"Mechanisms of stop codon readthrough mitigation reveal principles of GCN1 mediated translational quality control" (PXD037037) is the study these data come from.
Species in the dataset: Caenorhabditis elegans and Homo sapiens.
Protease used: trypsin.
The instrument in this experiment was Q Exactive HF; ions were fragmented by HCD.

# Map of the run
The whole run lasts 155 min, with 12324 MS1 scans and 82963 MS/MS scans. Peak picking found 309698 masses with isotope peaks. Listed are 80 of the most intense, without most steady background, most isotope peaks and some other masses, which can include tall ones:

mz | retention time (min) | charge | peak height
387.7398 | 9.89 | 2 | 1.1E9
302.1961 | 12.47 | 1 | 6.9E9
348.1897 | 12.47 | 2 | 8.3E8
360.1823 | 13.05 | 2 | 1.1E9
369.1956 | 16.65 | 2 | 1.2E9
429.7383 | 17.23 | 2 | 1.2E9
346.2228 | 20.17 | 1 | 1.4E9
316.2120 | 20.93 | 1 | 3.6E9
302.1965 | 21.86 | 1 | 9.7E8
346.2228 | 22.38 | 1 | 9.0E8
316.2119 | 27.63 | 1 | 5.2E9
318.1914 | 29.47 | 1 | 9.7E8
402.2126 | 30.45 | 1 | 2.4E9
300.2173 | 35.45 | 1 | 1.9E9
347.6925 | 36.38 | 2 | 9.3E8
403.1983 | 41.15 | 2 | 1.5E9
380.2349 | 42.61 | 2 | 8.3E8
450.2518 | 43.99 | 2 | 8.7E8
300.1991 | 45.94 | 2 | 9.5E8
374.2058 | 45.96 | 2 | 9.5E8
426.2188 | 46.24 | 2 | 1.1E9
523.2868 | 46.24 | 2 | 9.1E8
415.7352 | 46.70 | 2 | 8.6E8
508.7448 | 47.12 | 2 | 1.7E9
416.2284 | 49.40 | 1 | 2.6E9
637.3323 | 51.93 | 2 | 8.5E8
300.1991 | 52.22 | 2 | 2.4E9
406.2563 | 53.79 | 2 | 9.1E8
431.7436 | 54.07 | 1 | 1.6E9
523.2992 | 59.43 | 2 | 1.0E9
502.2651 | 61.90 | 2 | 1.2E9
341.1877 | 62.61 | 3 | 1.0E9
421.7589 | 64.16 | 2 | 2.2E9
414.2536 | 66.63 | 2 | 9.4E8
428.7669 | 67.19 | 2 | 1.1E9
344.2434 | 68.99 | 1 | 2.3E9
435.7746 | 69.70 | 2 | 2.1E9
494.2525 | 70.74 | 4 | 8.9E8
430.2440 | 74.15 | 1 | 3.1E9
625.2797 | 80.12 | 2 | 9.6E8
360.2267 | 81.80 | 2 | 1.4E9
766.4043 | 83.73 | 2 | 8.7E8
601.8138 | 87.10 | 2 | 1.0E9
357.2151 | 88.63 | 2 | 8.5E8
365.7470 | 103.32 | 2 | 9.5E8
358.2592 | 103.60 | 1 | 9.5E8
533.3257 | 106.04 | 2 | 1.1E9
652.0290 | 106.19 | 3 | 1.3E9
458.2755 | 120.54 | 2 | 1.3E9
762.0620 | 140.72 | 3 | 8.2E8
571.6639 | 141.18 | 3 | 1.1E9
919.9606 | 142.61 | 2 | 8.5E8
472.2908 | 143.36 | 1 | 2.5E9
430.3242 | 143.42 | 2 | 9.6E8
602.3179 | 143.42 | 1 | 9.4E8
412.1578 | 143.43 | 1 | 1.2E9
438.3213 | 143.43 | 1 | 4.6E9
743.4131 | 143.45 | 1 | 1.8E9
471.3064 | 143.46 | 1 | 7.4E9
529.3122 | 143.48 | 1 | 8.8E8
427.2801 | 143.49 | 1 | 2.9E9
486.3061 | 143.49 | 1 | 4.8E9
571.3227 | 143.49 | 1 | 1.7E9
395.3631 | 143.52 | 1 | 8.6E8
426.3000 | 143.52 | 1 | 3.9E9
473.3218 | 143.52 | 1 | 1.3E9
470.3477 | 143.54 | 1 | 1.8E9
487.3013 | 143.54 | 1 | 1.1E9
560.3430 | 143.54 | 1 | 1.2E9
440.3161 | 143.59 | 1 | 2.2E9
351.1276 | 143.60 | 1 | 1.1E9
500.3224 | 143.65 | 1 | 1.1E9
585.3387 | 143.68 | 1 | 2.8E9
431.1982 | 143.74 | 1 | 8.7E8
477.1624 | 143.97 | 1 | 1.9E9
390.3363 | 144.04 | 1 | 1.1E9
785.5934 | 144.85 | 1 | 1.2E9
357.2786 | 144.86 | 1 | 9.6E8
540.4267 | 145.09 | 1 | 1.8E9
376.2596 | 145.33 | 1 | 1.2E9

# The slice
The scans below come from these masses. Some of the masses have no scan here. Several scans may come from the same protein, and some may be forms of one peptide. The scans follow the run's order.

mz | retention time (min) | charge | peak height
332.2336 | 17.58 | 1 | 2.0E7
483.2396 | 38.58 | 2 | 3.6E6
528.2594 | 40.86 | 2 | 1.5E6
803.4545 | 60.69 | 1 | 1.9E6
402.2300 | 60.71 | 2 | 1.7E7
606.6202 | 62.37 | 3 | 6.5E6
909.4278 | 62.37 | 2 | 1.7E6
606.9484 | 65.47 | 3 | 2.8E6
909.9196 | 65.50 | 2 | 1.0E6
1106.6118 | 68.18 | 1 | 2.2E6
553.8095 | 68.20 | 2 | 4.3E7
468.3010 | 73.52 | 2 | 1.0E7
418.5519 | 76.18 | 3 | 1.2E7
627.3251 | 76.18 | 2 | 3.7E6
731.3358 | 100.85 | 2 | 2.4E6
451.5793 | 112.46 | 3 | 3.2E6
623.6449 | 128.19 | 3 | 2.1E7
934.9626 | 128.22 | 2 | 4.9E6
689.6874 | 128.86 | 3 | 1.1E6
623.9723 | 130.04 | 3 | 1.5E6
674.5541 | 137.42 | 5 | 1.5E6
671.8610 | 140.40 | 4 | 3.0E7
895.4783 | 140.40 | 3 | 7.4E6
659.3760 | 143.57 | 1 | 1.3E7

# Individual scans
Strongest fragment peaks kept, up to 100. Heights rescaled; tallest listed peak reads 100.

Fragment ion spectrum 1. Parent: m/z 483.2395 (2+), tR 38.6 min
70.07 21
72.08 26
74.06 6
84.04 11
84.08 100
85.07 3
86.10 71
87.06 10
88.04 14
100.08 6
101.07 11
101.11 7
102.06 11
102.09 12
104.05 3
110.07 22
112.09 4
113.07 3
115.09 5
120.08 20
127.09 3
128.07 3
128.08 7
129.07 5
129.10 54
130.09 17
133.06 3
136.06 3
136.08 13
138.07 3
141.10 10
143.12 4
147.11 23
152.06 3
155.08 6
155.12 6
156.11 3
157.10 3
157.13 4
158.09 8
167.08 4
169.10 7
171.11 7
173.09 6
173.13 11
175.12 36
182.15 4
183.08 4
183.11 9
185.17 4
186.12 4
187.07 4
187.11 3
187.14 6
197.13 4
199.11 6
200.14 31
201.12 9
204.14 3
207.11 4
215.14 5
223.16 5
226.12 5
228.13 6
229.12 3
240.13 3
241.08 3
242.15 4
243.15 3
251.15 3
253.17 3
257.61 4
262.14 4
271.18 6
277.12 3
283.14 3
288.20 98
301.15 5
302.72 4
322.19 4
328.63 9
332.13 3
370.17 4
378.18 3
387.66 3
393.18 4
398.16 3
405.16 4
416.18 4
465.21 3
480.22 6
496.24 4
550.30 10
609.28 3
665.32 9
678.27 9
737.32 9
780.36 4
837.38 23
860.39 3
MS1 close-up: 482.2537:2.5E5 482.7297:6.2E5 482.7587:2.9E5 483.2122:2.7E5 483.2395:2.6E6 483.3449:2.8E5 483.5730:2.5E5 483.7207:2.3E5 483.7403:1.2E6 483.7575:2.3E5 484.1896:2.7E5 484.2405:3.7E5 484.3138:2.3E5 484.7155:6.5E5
Matched peaks:
84.08 imm(K-NH3)
288.20 y2
86.10 imm(L/I)
175.12 y1
837.38 y7
120.08 imm(F)
88.04 imm(D)
550.30 y4
678.27 b6
665.32 y5
158.09 y1-NH3
101.11 a1
169.10 b2-NH3
271.18 y2-NH3
301.15 b3
112.09 imm(R-NH3)
416.18 b4
186.12 b2
780.36 y6
283.14 b3-H2O
398.16 b4-H2O
Best hit: KGDDFDIR
Chance of being right: 0.99

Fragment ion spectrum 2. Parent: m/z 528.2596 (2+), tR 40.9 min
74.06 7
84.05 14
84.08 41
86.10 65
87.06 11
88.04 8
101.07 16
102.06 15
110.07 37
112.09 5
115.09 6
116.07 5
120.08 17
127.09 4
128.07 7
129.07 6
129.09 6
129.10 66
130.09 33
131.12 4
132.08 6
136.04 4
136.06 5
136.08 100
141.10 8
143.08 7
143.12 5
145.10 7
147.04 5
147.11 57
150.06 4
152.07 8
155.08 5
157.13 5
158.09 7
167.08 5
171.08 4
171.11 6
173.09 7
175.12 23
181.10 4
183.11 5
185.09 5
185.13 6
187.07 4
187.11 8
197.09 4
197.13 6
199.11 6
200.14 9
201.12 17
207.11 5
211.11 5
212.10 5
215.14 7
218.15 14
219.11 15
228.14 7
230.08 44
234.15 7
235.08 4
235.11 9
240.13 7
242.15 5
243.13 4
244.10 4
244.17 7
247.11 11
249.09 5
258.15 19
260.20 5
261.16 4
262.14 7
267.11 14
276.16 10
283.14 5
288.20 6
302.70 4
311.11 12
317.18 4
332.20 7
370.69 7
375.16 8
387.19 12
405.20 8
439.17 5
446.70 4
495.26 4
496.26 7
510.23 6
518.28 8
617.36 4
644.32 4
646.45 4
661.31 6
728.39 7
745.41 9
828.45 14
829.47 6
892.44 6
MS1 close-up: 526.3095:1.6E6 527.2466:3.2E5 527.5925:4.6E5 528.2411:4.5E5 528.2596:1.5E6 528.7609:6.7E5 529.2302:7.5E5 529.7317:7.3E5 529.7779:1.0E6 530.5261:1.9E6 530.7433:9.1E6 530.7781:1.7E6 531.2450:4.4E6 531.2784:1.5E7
Matched peaks:
136.08 imm(Y)
129.10 y1-H2O
86.10 imm(L/I)
147.11 y1
84.08 imm(K-NH3)
130.09 y1-NH3
258.15 y2-H2O
101.07 imm(Q)
102.06 imm(E)
828.45 y7-CH4SO
84.05 imm(E-H2O)
387.19 y3-H2O
311.11 b2
247.11 b2-CH4SO
276.16 y2
745.41 y6
518.28 y4
405.20 y3
375.16 b3-CH4SO
496.26 precursor-CH4SO++
728.39 y6-NH3
892.44 y7
439.17 b3
Best hit: YM[Oxidation]QVLEEK
Chance of being right: 0.99

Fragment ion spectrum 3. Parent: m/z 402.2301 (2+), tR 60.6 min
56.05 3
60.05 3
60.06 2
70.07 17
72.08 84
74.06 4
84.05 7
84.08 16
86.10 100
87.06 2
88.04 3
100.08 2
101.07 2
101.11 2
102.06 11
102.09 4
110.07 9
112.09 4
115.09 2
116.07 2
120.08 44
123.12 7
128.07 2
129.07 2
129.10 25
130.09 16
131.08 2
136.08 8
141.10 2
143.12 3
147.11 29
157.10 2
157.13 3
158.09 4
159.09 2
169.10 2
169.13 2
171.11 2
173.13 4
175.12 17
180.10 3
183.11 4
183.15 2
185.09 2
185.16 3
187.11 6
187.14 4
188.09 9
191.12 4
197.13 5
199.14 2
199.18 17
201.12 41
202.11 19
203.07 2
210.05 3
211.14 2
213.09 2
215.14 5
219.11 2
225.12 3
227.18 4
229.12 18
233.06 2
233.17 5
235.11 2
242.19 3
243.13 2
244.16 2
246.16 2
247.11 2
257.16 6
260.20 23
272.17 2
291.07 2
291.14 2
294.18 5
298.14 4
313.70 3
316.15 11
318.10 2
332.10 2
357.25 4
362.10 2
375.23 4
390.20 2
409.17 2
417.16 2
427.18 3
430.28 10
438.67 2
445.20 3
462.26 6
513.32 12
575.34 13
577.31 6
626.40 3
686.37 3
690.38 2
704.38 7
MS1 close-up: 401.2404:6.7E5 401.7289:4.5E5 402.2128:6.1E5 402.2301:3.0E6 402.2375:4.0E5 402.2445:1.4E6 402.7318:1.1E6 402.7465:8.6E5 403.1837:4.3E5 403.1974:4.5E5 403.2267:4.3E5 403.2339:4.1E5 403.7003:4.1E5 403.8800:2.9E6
Matched peaks:
86.10 imm(L/I)
72.08 imm(V)
201.12 a2
147.11 y1
129.10 y1-H2O
260.20 y2
229.12 b2
84.08 imm(K-NH3)
130.09 y1-NH3
575.34 y5
102.06 imm(E)
316.15 LSD internal
84.05 imm(E-H2O)
704.38 y6
462.26 y4
215.14 EL-CO internal
298.14 LSD-H2O internal
375.23 y3
88.04 imm(D)
445.20 ELSD internal
60.05 imm(S)
242.19 y2-H2O
686.37 y6-H2O
225.12 EL-H2O internal
101.11 imm(K)
243.13 EL internal
203.07 SD internal
Best hit: VELSDLK
Chance of being right: 0.99

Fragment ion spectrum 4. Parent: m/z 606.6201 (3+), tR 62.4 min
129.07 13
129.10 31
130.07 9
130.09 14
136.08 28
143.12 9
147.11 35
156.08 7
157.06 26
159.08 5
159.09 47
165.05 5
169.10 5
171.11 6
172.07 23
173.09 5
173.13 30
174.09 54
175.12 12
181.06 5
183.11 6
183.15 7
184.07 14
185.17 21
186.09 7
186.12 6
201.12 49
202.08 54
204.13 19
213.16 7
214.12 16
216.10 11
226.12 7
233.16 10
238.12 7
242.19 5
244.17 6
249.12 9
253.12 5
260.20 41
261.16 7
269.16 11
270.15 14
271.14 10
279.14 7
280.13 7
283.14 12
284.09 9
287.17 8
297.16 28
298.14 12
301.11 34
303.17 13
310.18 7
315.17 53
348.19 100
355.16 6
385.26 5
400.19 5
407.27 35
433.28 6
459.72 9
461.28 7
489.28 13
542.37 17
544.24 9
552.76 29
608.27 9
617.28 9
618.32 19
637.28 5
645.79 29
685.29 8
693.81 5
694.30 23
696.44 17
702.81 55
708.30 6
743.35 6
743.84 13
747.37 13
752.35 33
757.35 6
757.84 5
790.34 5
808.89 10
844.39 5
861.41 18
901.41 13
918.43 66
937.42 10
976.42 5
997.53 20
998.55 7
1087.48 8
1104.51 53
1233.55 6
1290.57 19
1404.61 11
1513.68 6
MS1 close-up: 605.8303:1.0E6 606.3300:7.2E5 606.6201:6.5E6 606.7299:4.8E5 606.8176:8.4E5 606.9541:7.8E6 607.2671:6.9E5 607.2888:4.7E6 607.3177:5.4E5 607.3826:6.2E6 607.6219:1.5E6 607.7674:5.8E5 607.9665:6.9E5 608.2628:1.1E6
Matched peaks:
918.43 y8
702.81 y12++
202.08 b2
174.09 a2
1104.51 y9
315.17 b3
201.12 SL internal
159.09 imm(W)
147.11 y1
301.11 NGE internal
752.35 y13++
129.10 y1-H2O
173.13 SL-CO internal
552.76 y9++
645.79 y11++
297.16 b3-H2O
172.07 NG internal
694.30 y12-NH3++
185.17 LV-CO internal
204.13 y2
618.32 y5
1290.57 y11
861.41 y7
214.12 VN internal
130.09 y1-NH3
184.07 b2-H2O
489.28 y4
901.41 y8-NH3
743.84 y13-NH3++
747.37 y6
298.14 b3-NH3
1404.61 y12
808.89 y14++
271.14 VNG internal
608.27 y10-H2O++
459.72 y8++
544.24 y9-NH3++
617.28 y10++
287.17 a3
1087.48 y9-NH3
213.16 LV internal
186.12 y2-H2O
183.11 SL-H2O internal
1233.55 y10
743.35 b13++
693.81 y12-H2O++
637.28 y11-NH3++
400.19 VNGE internal
Best hit: NSLVNGEWGNEEREGK
Chance of being right: 0.99

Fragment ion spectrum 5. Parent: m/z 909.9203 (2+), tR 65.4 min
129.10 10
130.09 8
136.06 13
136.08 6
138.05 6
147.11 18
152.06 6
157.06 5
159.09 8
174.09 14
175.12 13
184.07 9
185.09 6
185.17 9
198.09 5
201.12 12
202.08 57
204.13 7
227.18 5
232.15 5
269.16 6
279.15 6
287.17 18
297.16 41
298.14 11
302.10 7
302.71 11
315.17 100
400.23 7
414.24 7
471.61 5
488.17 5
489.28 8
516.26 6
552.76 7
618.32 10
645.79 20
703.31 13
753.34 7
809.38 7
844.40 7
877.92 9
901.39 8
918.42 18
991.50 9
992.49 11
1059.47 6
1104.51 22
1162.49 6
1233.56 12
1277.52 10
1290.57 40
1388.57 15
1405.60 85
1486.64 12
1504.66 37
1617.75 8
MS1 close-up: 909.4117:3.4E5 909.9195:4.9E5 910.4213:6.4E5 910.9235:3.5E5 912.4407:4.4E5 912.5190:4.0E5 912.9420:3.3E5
Against scan 4, this peptide measures about 0.99 Da heavier. Recurring here: that scan's y4, y5, y8, y9, y9++, y10, y11 and y11++. Moved by the same mass, divided by the ion's charge: scan 4's y12 to 1405.60, y12++ to 703.31, y14++ to 809.38.
Matched peaks:
315.17 b3
1405.60 y12
202.08 b2
297.16 b3-H2O
1290.57 y11
1504.66 y13
1104.51 y9
645.79 y11++
287.17 a3
918.42 y8
147.11 y1
1388.57 y12-NH3
174.09 a2
703.31 y12++
201.12 SL internal
1233.56 y10
298.14 b3-NH3
618.32 y5
129.10 y1-H2O
184.07 b2-H2O
489.28 y4
159.09 imm(W)
130.09 y1-NH3
901.39 b8
1617.75 y14
414.24 b4
204.13 y2
302.10 N[Deamidated]GE internal
809.38 y14++
552.76 y9++
488.17 N[Deamidated]GEW internal
Best hit: NSLVN[Deamidated]GEWGNEEREGK
Chance of being right: 0.99

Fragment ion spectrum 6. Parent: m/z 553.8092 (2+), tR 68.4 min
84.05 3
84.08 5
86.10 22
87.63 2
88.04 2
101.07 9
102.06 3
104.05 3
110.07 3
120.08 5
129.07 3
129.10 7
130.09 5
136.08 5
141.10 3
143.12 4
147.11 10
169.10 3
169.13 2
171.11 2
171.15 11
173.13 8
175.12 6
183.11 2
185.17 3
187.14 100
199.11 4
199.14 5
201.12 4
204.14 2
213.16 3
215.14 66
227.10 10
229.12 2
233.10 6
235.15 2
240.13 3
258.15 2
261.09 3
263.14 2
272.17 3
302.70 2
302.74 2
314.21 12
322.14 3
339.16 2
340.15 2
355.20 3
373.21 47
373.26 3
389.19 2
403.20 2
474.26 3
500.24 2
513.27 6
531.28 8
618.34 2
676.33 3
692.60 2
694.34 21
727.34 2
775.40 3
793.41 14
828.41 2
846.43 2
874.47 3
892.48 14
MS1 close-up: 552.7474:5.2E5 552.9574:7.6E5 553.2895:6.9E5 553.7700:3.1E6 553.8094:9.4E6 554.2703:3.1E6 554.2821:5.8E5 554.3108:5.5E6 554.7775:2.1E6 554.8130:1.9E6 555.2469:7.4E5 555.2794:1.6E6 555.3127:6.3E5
Matched peaks:
187.14 a2
215.14 b2
373.21 y3
86.10 imm(L/I)
694.34 y6
892.48 y8
793.41 y7
314.21 b3
171.15 VV-CO internal
147.11 y1
227.10 PE internal
531.28 y5
129.10 y1-H2O
513.27 y5-H2O
84.08 imm(K-NH3)
136.08 imm(Y)
130.09 y1-NH3
199.14 VV internal
199.11 TP internal
676.33 y6-H2O
213.16 LV internal
355.20 y3-H2O
874.47 y8-H2O
84.05 imm(E-H2O)
185.17 LV-CO internal
322.14 YGT internal
474.26 y4
102.06 imm(E)
775.40 y7-H2O
171.11 TP-CO internal
339.16 y6-NH3++
258.15 y2-H2O
263.14 VY internal
235.15 VY-CO internal
Best hit: TLVVYGTPEK
Chance of being right: 0.99

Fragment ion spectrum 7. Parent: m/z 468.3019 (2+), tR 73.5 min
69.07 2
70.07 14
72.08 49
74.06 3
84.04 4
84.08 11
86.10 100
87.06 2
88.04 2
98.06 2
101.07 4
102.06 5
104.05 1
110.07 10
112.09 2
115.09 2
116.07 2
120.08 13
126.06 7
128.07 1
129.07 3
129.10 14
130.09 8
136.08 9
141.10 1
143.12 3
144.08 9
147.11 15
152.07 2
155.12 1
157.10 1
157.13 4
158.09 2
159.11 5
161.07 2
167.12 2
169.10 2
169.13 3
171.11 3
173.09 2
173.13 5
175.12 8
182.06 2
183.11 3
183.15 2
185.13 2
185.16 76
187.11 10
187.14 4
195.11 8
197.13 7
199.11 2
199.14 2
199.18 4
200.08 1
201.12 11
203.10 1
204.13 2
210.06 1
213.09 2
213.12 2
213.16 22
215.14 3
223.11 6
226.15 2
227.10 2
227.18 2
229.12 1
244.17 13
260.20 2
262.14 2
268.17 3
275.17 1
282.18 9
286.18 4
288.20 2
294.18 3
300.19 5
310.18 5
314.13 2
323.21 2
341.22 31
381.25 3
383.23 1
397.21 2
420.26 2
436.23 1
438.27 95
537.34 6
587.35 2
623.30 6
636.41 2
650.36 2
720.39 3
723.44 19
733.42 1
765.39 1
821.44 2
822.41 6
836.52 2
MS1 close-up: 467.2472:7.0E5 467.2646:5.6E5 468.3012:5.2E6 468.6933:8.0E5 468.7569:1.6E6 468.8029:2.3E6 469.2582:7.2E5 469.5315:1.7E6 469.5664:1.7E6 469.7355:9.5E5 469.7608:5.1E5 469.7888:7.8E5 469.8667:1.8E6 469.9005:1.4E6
Matched peaks:
86.10 imm(L/I)
438.27 y4
185.16 a2
72.08 imm(V)
341.22 y3
213.16 b2
723.44 y7
147.11 y1
70.07 imm(P)
129.10 y1-H2O
244.17 y2
84.08 imm(K-NH3)
201.12 LS internal
187.11 SV internal
282.18 b3-H2O
195.11 PP internal
130.09 y1-NH3
197.13 VP internal
537.34 y5
173.13 LS-CO internal
159.11 SV-CO internal
300.19 b3
286.18 SVV internal
169.13 VP-CO internal
268.17 SVV-H2O internal
294.18 VPP internal
381.25 b4-H2O
183.11 LS-H2O internal
226.15 y2-H2O
323.21 y3-H2O
420.26 y4-H2O
169.10 SV-H2O internal
199.14 VV internal
636.41 y6
167.12 PP-CO internal
836.52 y8
383.23 SVVP internal
Best hit: VLSVVPPPK
Chance of being right: 0.99

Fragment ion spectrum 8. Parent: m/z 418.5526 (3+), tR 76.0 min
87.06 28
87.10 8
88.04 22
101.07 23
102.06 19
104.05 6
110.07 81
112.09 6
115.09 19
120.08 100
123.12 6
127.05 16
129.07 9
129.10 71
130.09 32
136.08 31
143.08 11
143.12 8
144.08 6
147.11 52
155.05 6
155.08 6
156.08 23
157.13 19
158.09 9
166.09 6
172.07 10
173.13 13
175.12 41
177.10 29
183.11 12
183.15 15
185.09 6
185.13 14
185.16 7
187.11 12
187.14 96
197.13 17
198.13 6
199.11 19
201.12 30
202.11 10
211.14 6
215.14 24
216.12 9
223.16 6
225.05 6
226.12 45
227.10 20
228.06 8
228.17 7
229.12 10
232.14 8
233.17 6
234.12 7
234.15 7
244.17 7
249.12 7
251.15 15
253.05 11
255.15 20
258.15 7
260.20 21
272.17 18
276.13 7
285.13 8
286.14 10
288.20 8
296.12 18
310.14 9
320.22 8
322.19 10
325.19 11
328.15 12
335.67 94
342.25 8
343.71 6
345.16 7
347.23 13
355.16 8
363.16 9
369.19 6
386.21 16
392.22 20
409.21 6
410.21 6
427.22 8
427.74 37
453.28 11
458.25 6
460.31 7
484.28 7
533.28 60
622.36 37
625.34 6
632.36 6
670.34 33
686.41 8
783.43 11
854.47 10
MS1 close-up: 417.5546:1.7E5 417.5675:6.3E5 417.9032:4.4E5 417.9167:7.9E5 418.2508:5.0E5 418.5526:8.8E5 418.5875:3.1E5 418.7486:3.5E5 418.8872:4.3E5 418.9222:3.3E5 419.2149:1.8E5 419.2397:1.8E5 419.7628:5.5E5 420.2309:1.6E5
Matched peaks:
120.08 imm(F)
335.67 y5++
110.07 imm(H)
533.28 y4
175.12 y1
427.74 y7++
670.34 y5
87.06 a1
88.04 imm(D)
255.15 y2-NH3
392.22 y6++
272.17 y2
386.21 y3
783.43 y6
286.14 GDI internal
322.19 ALH internal
172.07 b2
854.47 y7
158.09 y1-NH3
484.28 y8++
112.09 imm(R-NH3)
144.08 a2
155.05 b2-NH3
369.19 y3-NH3
Best hit: NGDIALHFNPR
Chance of being right: 0.99

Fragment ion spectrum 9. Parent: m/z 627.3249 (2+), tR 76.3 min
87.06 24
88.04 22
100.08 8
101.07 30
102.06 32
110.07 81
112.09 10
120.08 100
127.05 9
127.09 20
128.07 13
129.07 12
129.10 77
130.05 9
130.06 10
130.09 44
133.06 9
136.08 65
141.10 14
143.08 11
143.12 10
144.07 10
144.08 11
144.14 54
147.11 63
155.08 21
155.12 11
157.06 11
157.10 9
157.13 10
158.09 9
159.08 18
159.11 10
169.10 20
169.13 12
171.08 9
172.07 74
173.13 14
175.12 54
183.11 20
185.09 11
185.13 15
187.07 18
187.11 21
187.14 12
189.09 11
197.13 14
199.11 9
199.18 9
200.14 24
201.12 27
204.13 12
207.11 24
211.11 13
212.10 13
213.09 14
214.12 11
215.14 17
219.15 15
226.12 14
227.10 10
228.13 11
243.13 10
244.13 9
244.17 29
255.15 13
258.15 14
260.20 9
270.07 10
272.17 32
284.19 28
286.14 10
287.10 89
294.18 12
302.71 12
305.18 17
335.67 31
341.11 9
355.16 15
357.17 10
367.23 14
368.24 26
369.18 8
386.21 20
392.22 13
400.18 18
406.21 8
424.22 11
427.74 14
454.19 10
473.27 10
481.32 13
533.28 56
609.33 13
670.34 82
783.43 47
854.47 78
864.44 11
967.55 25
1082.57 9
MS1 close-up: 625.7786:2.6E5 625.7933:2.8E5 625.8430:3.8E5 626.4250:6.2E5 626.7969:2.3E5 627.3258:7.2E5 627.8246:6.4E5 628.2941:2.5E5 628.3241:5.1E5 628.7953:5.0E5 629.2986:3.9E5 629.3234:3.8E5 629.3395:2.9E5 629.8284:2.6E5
The same neutral mass as scan 8, at another charge and at about the same time. Recurring here: scan 8's y3, y4, y5, y5++, y6, y6++, y7 and y7++.
Matched peaks:
120.08 imm(F)
287.10 b3
670.34 y5
110.07 imm(H)
854.47 y7
172.07 b2
533.28 y4
175.12 y1
783.43 y6
272.17 y2
335.67 y5++
967.55 y8
87.06 a1
88.04 imm(D)
386.21 y3
400.18 b4
185.13 IA internal
427.74 y7++
392.22 y6++
212.10 NP internal
255.15 y2-NH3
144.08 a2
270.07 b3-NH3
454.19 b5-NH3
112.09 imm(R-NH3)
157.13 IA-CO internal
286.14 GDI internal
357.17 GDIA internal
1082.57 y9
158.09 y1-NH3
369.18 y3-NH3
Best hit: NGDIALHFNPR
Chance of being right: 0.99

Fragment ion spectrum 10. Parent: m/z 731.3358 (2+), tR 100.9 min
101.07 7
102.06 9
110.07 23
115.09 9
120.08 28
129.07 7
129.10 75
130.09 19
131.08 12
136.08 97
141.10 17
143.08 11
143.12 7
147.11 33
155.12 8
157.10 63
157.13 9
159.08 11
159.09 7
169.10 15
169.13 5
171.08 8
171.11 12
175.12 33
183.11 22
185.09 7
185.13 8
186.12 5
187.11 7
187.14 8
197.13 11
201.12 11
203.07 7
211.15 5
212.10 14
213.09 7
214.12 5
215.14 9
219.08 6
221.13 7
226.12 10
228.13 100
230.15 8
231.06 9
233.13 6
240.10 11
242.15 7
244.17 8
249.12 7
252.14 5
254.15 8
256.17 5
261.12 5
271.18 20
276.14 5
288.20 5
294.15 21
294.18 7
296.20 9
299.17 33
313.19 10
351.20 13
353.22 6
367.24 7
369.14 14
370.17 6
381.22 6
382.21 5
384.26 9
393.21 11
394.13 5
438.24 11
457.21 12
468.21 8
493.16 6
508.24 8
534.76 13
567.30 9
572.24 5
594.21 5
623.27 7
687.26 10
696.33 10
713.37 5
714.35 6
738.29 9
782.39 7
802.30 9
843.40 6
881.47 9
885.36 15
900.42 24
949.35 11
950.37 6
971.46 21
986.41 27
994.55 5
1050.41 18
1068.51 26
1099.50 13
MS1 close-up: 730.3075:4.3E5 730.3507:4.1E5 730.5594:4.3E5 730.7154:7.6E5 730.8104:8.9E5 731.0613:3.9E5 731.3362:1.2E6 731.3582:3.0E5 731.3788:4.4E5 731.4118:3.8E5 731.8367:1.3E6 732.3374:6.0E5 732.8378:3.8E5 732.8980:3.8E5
Matched peaks:
228.13 b3
136.08 imm(Y)
129.10 a2
157.10 b2
299.17 b4
147.11 y1
120.08 imm(F)
986.41 y8-CH4SO
294.15 y2
271.18 a4
130.09 y1-NH3
1050.41 y8
885.36 y7-CH4SO
1099.50 y9-CH4SO
457.21 y3
393.21 y3-CH4SO
687.26 y5
738.29 y6-CH4SO
802.30 y6
230.15 y2-CH4SO
508.24 y4-CH4SO
623.27 y5-CH4SO
242.15 VAA internal
493.16 FDDD internal
276.14 y2-H2O
572.24 y4
256.17 AAL internal
Best hit: GVAALTFDDDYM[Oxidation]K
Chance of being right: 0.99

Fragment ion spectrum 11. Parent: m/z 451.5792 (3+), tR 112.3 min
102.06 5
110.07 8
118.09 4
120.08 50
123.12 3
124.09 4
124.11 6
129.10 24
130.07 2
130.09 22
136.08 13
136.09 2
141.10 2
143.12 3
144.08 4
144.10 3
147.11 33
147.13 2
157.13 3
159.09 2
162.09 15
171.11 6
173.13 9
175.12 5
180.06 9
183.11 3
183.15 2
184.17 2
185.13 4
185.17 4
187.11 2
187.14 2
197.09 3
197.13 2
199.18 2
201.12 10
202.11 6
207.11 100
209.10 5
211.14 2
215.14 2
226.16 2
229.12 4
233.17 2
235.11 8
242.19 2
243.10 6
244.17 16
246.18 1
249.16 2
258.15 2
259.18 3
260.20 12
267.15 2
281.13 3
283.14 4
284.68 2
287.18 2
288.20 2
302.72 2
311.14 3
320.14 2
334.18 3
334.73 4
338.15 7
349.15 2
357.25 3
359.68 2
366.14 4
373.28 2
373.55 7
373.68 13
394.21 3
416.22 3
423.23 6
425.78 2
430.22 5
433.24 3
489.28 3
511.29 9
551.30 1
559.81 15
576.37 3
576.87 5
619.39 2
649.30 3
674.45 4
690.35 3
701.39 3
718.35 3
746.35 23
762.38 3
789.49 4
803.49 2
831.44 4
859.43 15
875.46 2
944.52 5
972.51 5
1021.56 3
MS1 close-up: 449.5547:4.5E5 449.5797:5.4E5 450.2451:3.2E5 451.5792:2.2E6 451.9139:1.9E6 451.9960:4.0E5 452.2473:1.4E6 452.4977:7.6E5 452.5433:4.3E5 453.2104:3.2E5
Matched peaks:
207.11 a2
120.08 imm(F)
147.11 y1
129.10 y1-H2O
746.35 PTDRFE internal
130.09 y1-NH3
559.81 y9++
260.20 y2
511.29 y8++
235.11 b2
373.55 y9+++
102.06 imm(E)
1021.56 y8
242.19 y2-H2O
373.28 y3
187.14 y3++
551.30 y9-NH3++
Best hit: SFPTDRFEILK
Chance of being right: 0.95

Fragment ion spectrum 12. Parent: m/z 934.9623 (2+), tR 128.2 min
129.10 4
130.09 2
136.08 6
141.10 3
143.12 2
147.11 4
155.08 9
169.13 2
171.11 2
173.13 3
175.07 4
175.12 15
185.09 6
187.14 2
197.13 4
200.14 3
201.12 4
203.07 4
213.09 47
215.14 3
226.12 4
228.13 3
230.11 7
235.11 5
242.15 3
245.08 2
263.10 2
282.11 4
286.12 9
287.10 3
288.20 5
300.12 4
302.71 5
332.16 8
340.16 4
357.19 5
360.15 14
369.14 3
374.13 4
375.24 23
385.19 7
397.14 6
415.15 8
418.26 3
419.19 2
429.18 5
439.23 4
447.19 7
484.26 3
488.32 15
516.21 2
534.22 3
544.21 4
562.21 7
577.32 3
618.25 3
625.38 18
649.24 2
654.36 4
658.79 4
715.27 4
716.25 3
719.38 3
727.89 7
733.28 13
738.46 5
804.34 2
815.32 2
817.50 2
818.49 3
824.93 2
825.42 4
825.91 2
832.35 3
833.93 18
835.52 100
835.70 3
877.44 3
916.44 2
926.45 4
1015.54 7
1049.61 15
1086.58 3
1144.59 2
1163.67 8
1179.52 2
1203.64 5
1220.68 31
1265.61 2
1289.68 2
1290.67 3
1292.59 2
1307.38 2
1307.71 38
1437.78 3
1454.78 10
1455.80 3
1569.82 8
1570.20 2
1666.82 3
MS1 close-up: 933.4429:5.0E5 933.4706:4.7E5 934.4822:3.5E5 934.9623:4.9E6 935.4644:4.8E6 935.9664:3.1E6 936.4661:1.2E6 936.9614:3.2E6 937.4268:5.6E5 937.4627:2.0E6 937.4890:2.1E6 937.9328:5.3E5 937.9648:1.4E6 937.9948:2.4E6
Matched peaks:
835.52 y7
213.09 PD internal
1307.71 y12
1220.68 y11
375.24 y3
833.93 y15++
625.38 y5
1049.61 y9
488.32 y4
175.12 y1
360.15 PDF internal
1454.78 y13
1569.82 y14
415.15 b4
1163.67 y10
562.21 b5
447.19 SPDF internal
727.89 y13++
397.14 b4-H2O
185.09 SP internal
288.20 y2
738.46 y6
235.11 FS internal
1203.64 y11-NH3
825.42 y15-NH3++
203.07 b2
374.13 SGND internal
544.21 b5-H2O
197.13 VP internal
201.12 LS internal
926.45 precursor-NH3++
300.12 b3
654.36 y12++
175.07 a2
282.11 b3-H2O
877.44 y16++
1290.67 y12-NH3
287.10 GND internal
173.13 LS-CO internal
818.49 y7-NH3
618.25 PDFSGN internal
719.38 y13-NH3++
534.22 a5
824.93 y15-H2O++
817.50 y7-H2O
649.24 b6
169.13 VP-CO internal
263.10 DF internal
Best hit: DSPDFSGNDVPLHLSIR
Chance of being right: 0.99

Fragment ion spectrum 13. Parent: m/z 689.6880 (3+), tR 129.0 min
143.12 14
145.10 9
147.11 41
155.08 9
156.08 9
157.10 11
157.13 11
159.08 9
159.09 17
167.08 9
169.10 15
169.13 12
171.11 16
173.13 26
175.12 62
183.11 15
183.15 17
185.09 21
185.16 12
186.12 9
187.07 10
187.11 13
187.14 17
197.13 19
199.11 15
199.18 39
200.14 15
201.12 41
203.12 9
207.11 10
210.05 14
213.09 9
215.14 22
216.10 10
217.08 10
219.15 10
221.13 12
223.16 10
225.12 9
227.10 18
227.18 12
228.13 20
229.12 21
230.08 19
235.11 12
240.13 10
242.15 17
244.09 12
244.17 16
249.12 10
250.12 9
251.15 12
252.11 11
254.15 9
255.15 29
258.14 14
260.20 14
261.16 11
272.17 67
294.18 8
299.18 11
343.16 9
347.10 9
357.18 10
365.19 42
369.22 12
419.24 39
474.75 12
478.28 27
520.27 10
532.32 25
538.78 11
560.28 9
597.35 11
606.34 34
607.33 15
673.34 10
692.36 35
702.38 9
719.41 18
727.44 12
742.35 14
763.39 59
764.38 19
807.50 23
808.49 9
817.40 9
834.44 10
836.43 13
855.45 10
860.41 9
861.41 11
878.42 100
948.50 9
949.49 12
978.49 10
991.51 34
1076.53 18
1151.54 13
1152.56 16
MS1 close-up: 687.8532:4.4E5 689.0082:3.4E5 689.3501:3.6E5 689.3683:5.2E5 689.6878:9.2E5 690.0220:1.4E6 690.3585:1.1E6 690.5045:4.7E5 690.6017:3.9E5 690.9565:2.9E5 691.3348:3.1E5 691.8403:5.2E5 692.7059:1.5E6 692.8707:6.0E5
Matched peaks:
878.42 y7
272.17 y2
175.12 y1
763.39 y6
365.19 b3
419.24 y3
692.36 y5
991.51 y8
606.34 b5
255.15 y2-NH3
478.28 b4
532.32 y4
228.13 b2
1076.53 b9
719.41 b6
200.14 a2
474.75 b8++
538.78 b9++
357.18 QID internal
834.44 b7
948.50 b8
347.10 DAC[Carbamidomethyl] internal
860.41 y7-H2O
343.16 IDN internal
560.28 y9++
Best hit: INHIQIDNQLDAC[Carbamidomethyl]IFPR
Chance of being right: 0.99

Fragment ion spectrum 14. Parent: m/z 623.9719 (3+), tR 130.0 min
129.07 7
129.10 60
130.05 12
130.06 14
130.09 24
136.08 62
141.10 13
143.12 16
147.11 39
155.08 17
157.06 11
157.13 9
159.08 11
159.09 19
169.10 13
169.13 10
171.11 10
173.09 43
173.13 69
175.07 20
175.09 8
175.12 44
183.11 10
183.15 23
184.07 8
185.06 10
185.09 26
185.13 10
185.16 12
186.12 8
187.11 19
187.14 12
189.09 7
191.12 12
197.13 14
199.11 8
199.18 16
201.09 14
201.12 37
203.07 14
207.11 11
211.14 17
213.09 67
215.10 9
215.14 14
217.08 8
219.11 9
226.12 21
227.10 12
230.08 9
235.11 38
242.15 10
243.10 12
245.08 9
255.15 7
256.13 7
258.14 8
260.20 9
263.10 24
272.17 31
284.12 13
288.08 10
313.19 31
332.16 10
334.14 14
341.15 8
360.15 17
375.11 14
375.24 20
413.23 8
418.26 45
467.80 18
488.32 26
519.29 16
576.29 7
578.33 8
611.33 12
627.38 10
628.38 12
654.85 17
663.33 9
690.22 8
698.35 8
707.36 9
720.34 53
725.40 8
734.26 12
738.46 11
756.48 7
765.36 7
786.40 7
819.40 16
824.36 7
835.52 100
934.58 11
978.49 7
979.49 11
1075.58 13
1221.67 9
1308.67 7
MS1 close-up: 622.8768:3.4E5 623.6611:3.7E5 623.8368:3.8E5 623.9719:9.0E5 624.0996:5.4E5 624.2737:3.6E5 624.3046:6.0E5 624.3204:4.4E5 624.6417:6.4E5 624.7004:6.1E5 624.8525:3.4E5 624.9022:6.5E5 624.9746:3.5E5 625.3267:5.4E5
Compared with scan 12, this peptide measures about 0.98 Da heavier. The peaks in common include that scan's b2, y1, y3, y4, y6 and y7. Moved by the same mass, divided by the ion's charge: scan 12's y11 to 1221.67, y12++ to 654.85.
Matched peaks:
835.52 y7
418.26 y7++
175.12 y1
313.19 y5++
488.32 y4
175.07 a2
375.24 y3
467.80 y8++
360.15 PDF internal
654.85 y12++
203.07 b2
375.11 SGN[Deamidated]D internal
611.33 y11++
934.58 y8
738.46 y6
288.08 GN[Deamidated]D internal
185.06 b2-H2O
1221.67 y11
Best hit: DSPDFSGN[Deamidated]DVPLHLSIR
Chance of being right: 0.95

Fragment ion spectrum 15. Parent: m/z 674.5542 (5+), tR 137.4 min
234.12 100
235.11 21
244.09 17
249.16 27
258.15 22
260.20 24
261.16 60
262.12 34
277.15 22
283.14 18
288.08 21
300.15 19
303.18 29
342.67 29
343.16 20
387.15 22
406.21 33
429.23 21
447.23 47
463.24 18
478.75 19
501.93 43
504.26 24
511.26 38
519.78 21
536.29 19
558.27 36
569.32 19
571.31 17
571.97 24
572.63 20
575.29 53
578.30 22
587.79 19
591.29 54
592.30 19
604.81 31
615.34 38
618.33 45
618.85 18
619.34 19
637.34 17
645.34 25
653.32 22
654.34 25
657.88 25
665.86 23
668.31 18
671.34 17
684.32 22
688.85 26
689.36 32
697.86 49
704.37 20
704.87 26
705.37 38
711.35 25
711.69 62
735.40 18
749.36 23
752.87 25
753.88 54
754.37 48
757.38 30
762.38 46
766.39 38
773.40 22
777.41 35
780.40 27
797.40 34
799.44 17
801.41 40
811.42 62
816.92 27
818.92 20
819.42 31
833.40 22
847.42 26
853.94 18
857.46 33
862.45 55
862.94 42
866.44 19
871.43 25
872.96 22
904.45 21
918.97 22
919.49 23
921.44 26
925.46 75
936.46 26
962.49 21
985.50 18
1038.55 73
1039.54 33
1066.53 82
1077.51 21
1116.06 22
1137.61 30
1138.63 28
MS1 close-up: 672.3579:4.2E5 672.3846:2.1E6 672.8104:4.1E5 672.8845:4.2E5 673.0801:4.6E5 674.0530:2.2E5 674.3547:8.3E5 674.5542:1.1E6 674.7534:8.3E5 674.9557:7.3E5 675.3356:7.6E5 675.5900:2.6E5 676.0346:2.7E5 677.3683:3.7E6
Matched peaks:
234.12 a2
1066.53 b19++
925.46 y8
1038.55 y9
811.42 y7
711.69 b19+++ isotope
261.16 y3
862.45 y16++
753.88 y14-NH3++
575.29 y5
697.86 b12++
447.23 y4
762.38 y14++
705.37 y13++ isotope
766.39 b13++
511.26 b13+++
558.27 y5-NH3
777.41 b21+++
797.40 b6
262.12 b2
406.21 y7++
857.46 b15-H2O++
689.36 b12-NH3++
604.81 b10++
819.42 y15++ isotope
757.38 b13-H2O++
1137.61 y10
342.67 b5++
688.85 b12-H2O++
704.87 y13++
654.34 b11++
711.35 b19+++
645.34 b11-H2O++
1116.06 b20++
387.15 DGDV internal
918.97 y17++
684.32 b5
519.78 y9++
288.08 DGD internal
818.92 y15++
536.29 EHRI internal
569.32 y10++
866.44 b15++
463.24 y8++
618.85 y11++
853.94 y16-NH3++
Best hit: NFEHRIPLNSVSHLSIDGDVVLNHVQWGGK picked at isotope +1
Chance of being right: 0.99

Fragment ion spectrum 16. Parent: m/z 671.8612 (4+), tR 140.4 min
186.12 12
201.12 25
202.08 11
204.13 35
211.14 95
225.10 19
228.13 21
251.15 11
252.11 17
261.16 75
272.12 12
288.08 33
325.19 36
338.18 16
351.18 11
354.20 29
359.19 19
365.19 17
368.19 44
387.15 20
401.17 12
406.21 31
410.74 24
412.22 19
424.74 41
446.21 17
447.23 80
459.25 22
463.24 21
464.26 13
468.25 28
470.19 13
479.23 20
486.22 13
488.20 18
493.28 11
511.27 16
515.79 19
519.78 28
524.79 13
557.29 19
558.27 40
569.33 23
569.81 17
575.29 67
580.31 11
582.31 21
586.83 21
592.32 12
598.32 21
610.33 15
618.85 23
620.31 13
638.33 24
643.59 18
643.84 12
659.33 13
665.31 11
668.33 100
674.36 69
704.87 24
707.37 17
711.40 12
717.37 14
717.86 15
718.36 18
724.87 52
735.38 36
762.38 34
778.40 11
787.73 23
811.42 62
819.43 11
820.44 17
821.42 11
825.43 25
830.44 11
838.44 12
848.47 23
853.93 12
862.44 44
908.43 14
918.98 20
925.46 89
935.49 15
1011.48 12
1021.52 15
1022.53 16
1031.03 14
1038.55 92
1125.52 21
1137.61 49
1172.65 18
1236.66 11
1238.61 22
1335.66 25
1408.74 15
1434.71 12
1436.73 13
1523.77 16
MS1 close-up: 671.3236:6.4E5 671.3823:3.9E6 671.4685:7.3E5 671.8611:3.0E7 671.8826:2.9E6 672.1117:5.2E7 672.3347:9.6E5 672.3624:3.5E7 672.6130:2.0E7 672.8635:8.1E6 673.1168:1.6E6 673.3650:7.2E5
Matched peaks:
211.14 b2
1038.55 y9
925.46 y8
447.23 y4
261.16 y3
674.36 y6
575.29 y5
811.42 y7
724.87 b14++
1137.61 y10
862.44 y16++
424.74 b8++
558.27 y5-NH3
325.19 PLN internal
204.13 y2
762.38 y14++
288.08 DGD internal
406.21 y7++
519.78 y9++
201.12 LS internal
825.43 y23+++
704.87 y13++
787.73 y22+++
848.47 b8
618.85 y11++
228.13 LN internal
463.24 y8++
598.32 PLNSVS internal
387.15 DGDV internal
918.98 y17++
479.23 NHVQ internal
515.79 b10-H2O++
412.22 PLNS internal
225.10 SH internal
643.59 y24++++
365.19 LNH internal
252.11 NH internal
1523.77 y14
1022.53 y9-NH3 isotope
338.18 SHL internal
1408.74 y13
610.33 y11-NH3++
1021.52 y9-NH3
908.43 y8-NH3
1031.03 y19++
464.26 VLNH internal
524.79 b10++
272.12 GDV internal
643.84 y24++++ isotope
711.40 b7
186.12 y2-H2O
401.17 IDGD internal
853.93 y16-NH3++
351.18 NHV internal
251.15 HL internal
202.08 NS internal
Best hit: IPLNSVSHLSIDGDVVLNHVQWGGK
Chance of being right: 0.99

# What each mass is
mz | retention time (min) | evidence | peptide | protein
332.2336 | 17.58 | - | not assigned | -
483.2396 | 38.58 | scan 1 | KGDDFDIR | lec-3
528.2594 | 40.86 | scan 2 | YM[Oxidation]QVLEEK | vps-13a
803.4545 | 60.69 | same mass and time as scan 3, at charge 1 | VELSDLK | Translocon-associated protein subunit beta (Q21352)
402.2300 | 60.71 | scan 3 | VELSDLK | Translocon-associated protein subunit beta (Q21352)
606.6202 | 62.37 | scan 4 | NSLVNGEWGNEEREGK | lec-3
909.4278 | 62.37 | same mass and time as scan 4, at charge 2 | NSLVNGEWGNEEREGK | lec-3
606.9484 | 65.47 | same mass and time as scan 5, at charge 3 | NSLVN[Deamidated]GEWGNEEREGK | lec-3
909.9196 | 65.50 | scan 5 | NSLVN[Deamidated]GEWGNEEREGK | lec-3
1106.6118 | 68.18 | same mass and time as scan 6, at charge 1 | TLVVYGTPEK | lec-3
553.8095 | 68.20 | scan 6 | TLVVYGTPEK | lec-3
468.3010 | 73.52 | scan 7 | VLSVVPPPK | vps-13a
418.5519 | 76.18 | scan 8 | NGDIALHFNPR | lec-3
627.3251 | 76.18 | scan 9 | NGDIALHFNPR | lec-3
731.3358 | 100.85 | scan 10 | GVAALTFDDDYM[Oxidation]K | vps-13a
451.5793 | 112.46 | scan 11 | SFPTDRFEILK | Translocon-associated protein subunit beta (Q21352)
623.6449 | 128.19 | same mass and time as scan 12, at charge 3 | DSPDFSGNDVPLHLSIR | lec-3
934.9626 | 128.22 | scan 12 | DSPDFSGNDVPLHLSIR | lec-3
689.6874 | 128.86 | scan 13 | INHIQIDNQLDAC[Carbamidomethyl]IFPR | vps-13a
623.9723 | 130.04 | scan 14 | DSPDFSGN[Deamidated]DVPLHLSIR | lec-3
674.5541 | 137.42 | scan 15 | NFEHRIPLNSVSHLSIDGDVVLNHVQWGGK picked at isotope +1 | lec-3
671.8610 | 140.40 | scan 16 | IPLNSVSHLSIDGDVVLNHVQWGGK | lec-3
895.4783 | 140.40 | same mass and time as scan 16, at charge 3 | IPLNSVSHLSIDGDVVLNHVQWGGK | lec-3
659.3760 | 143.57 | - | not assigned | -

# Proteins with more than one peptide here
- Scans 1, 4, 5, 6, 8, 9, 12, 14, 15 and 16: 7 peptides of 32 kDa beta-galactoside-binding lectin lec-3 (lec-3, Q09581). These scans cover residues 45-61, 89-96, 115-144, 164-173, 186-196 and 217-232 of its 297 residues.
- Scans 2, 7, 10 and 13: 4 peptides of Vacuolar protein sorting-associated protein 13 (vps-13a, Q94010). These scans cover residues 2616-2623, 2685-2710 and 2970-2982 of its 3212 residues.
- Scans 3 and 11: 2 peptides of Translocon-associated protein subunit beta (CELE_K08F4.3, Q21352). These scans cover residues 54-71 of its 182 residues.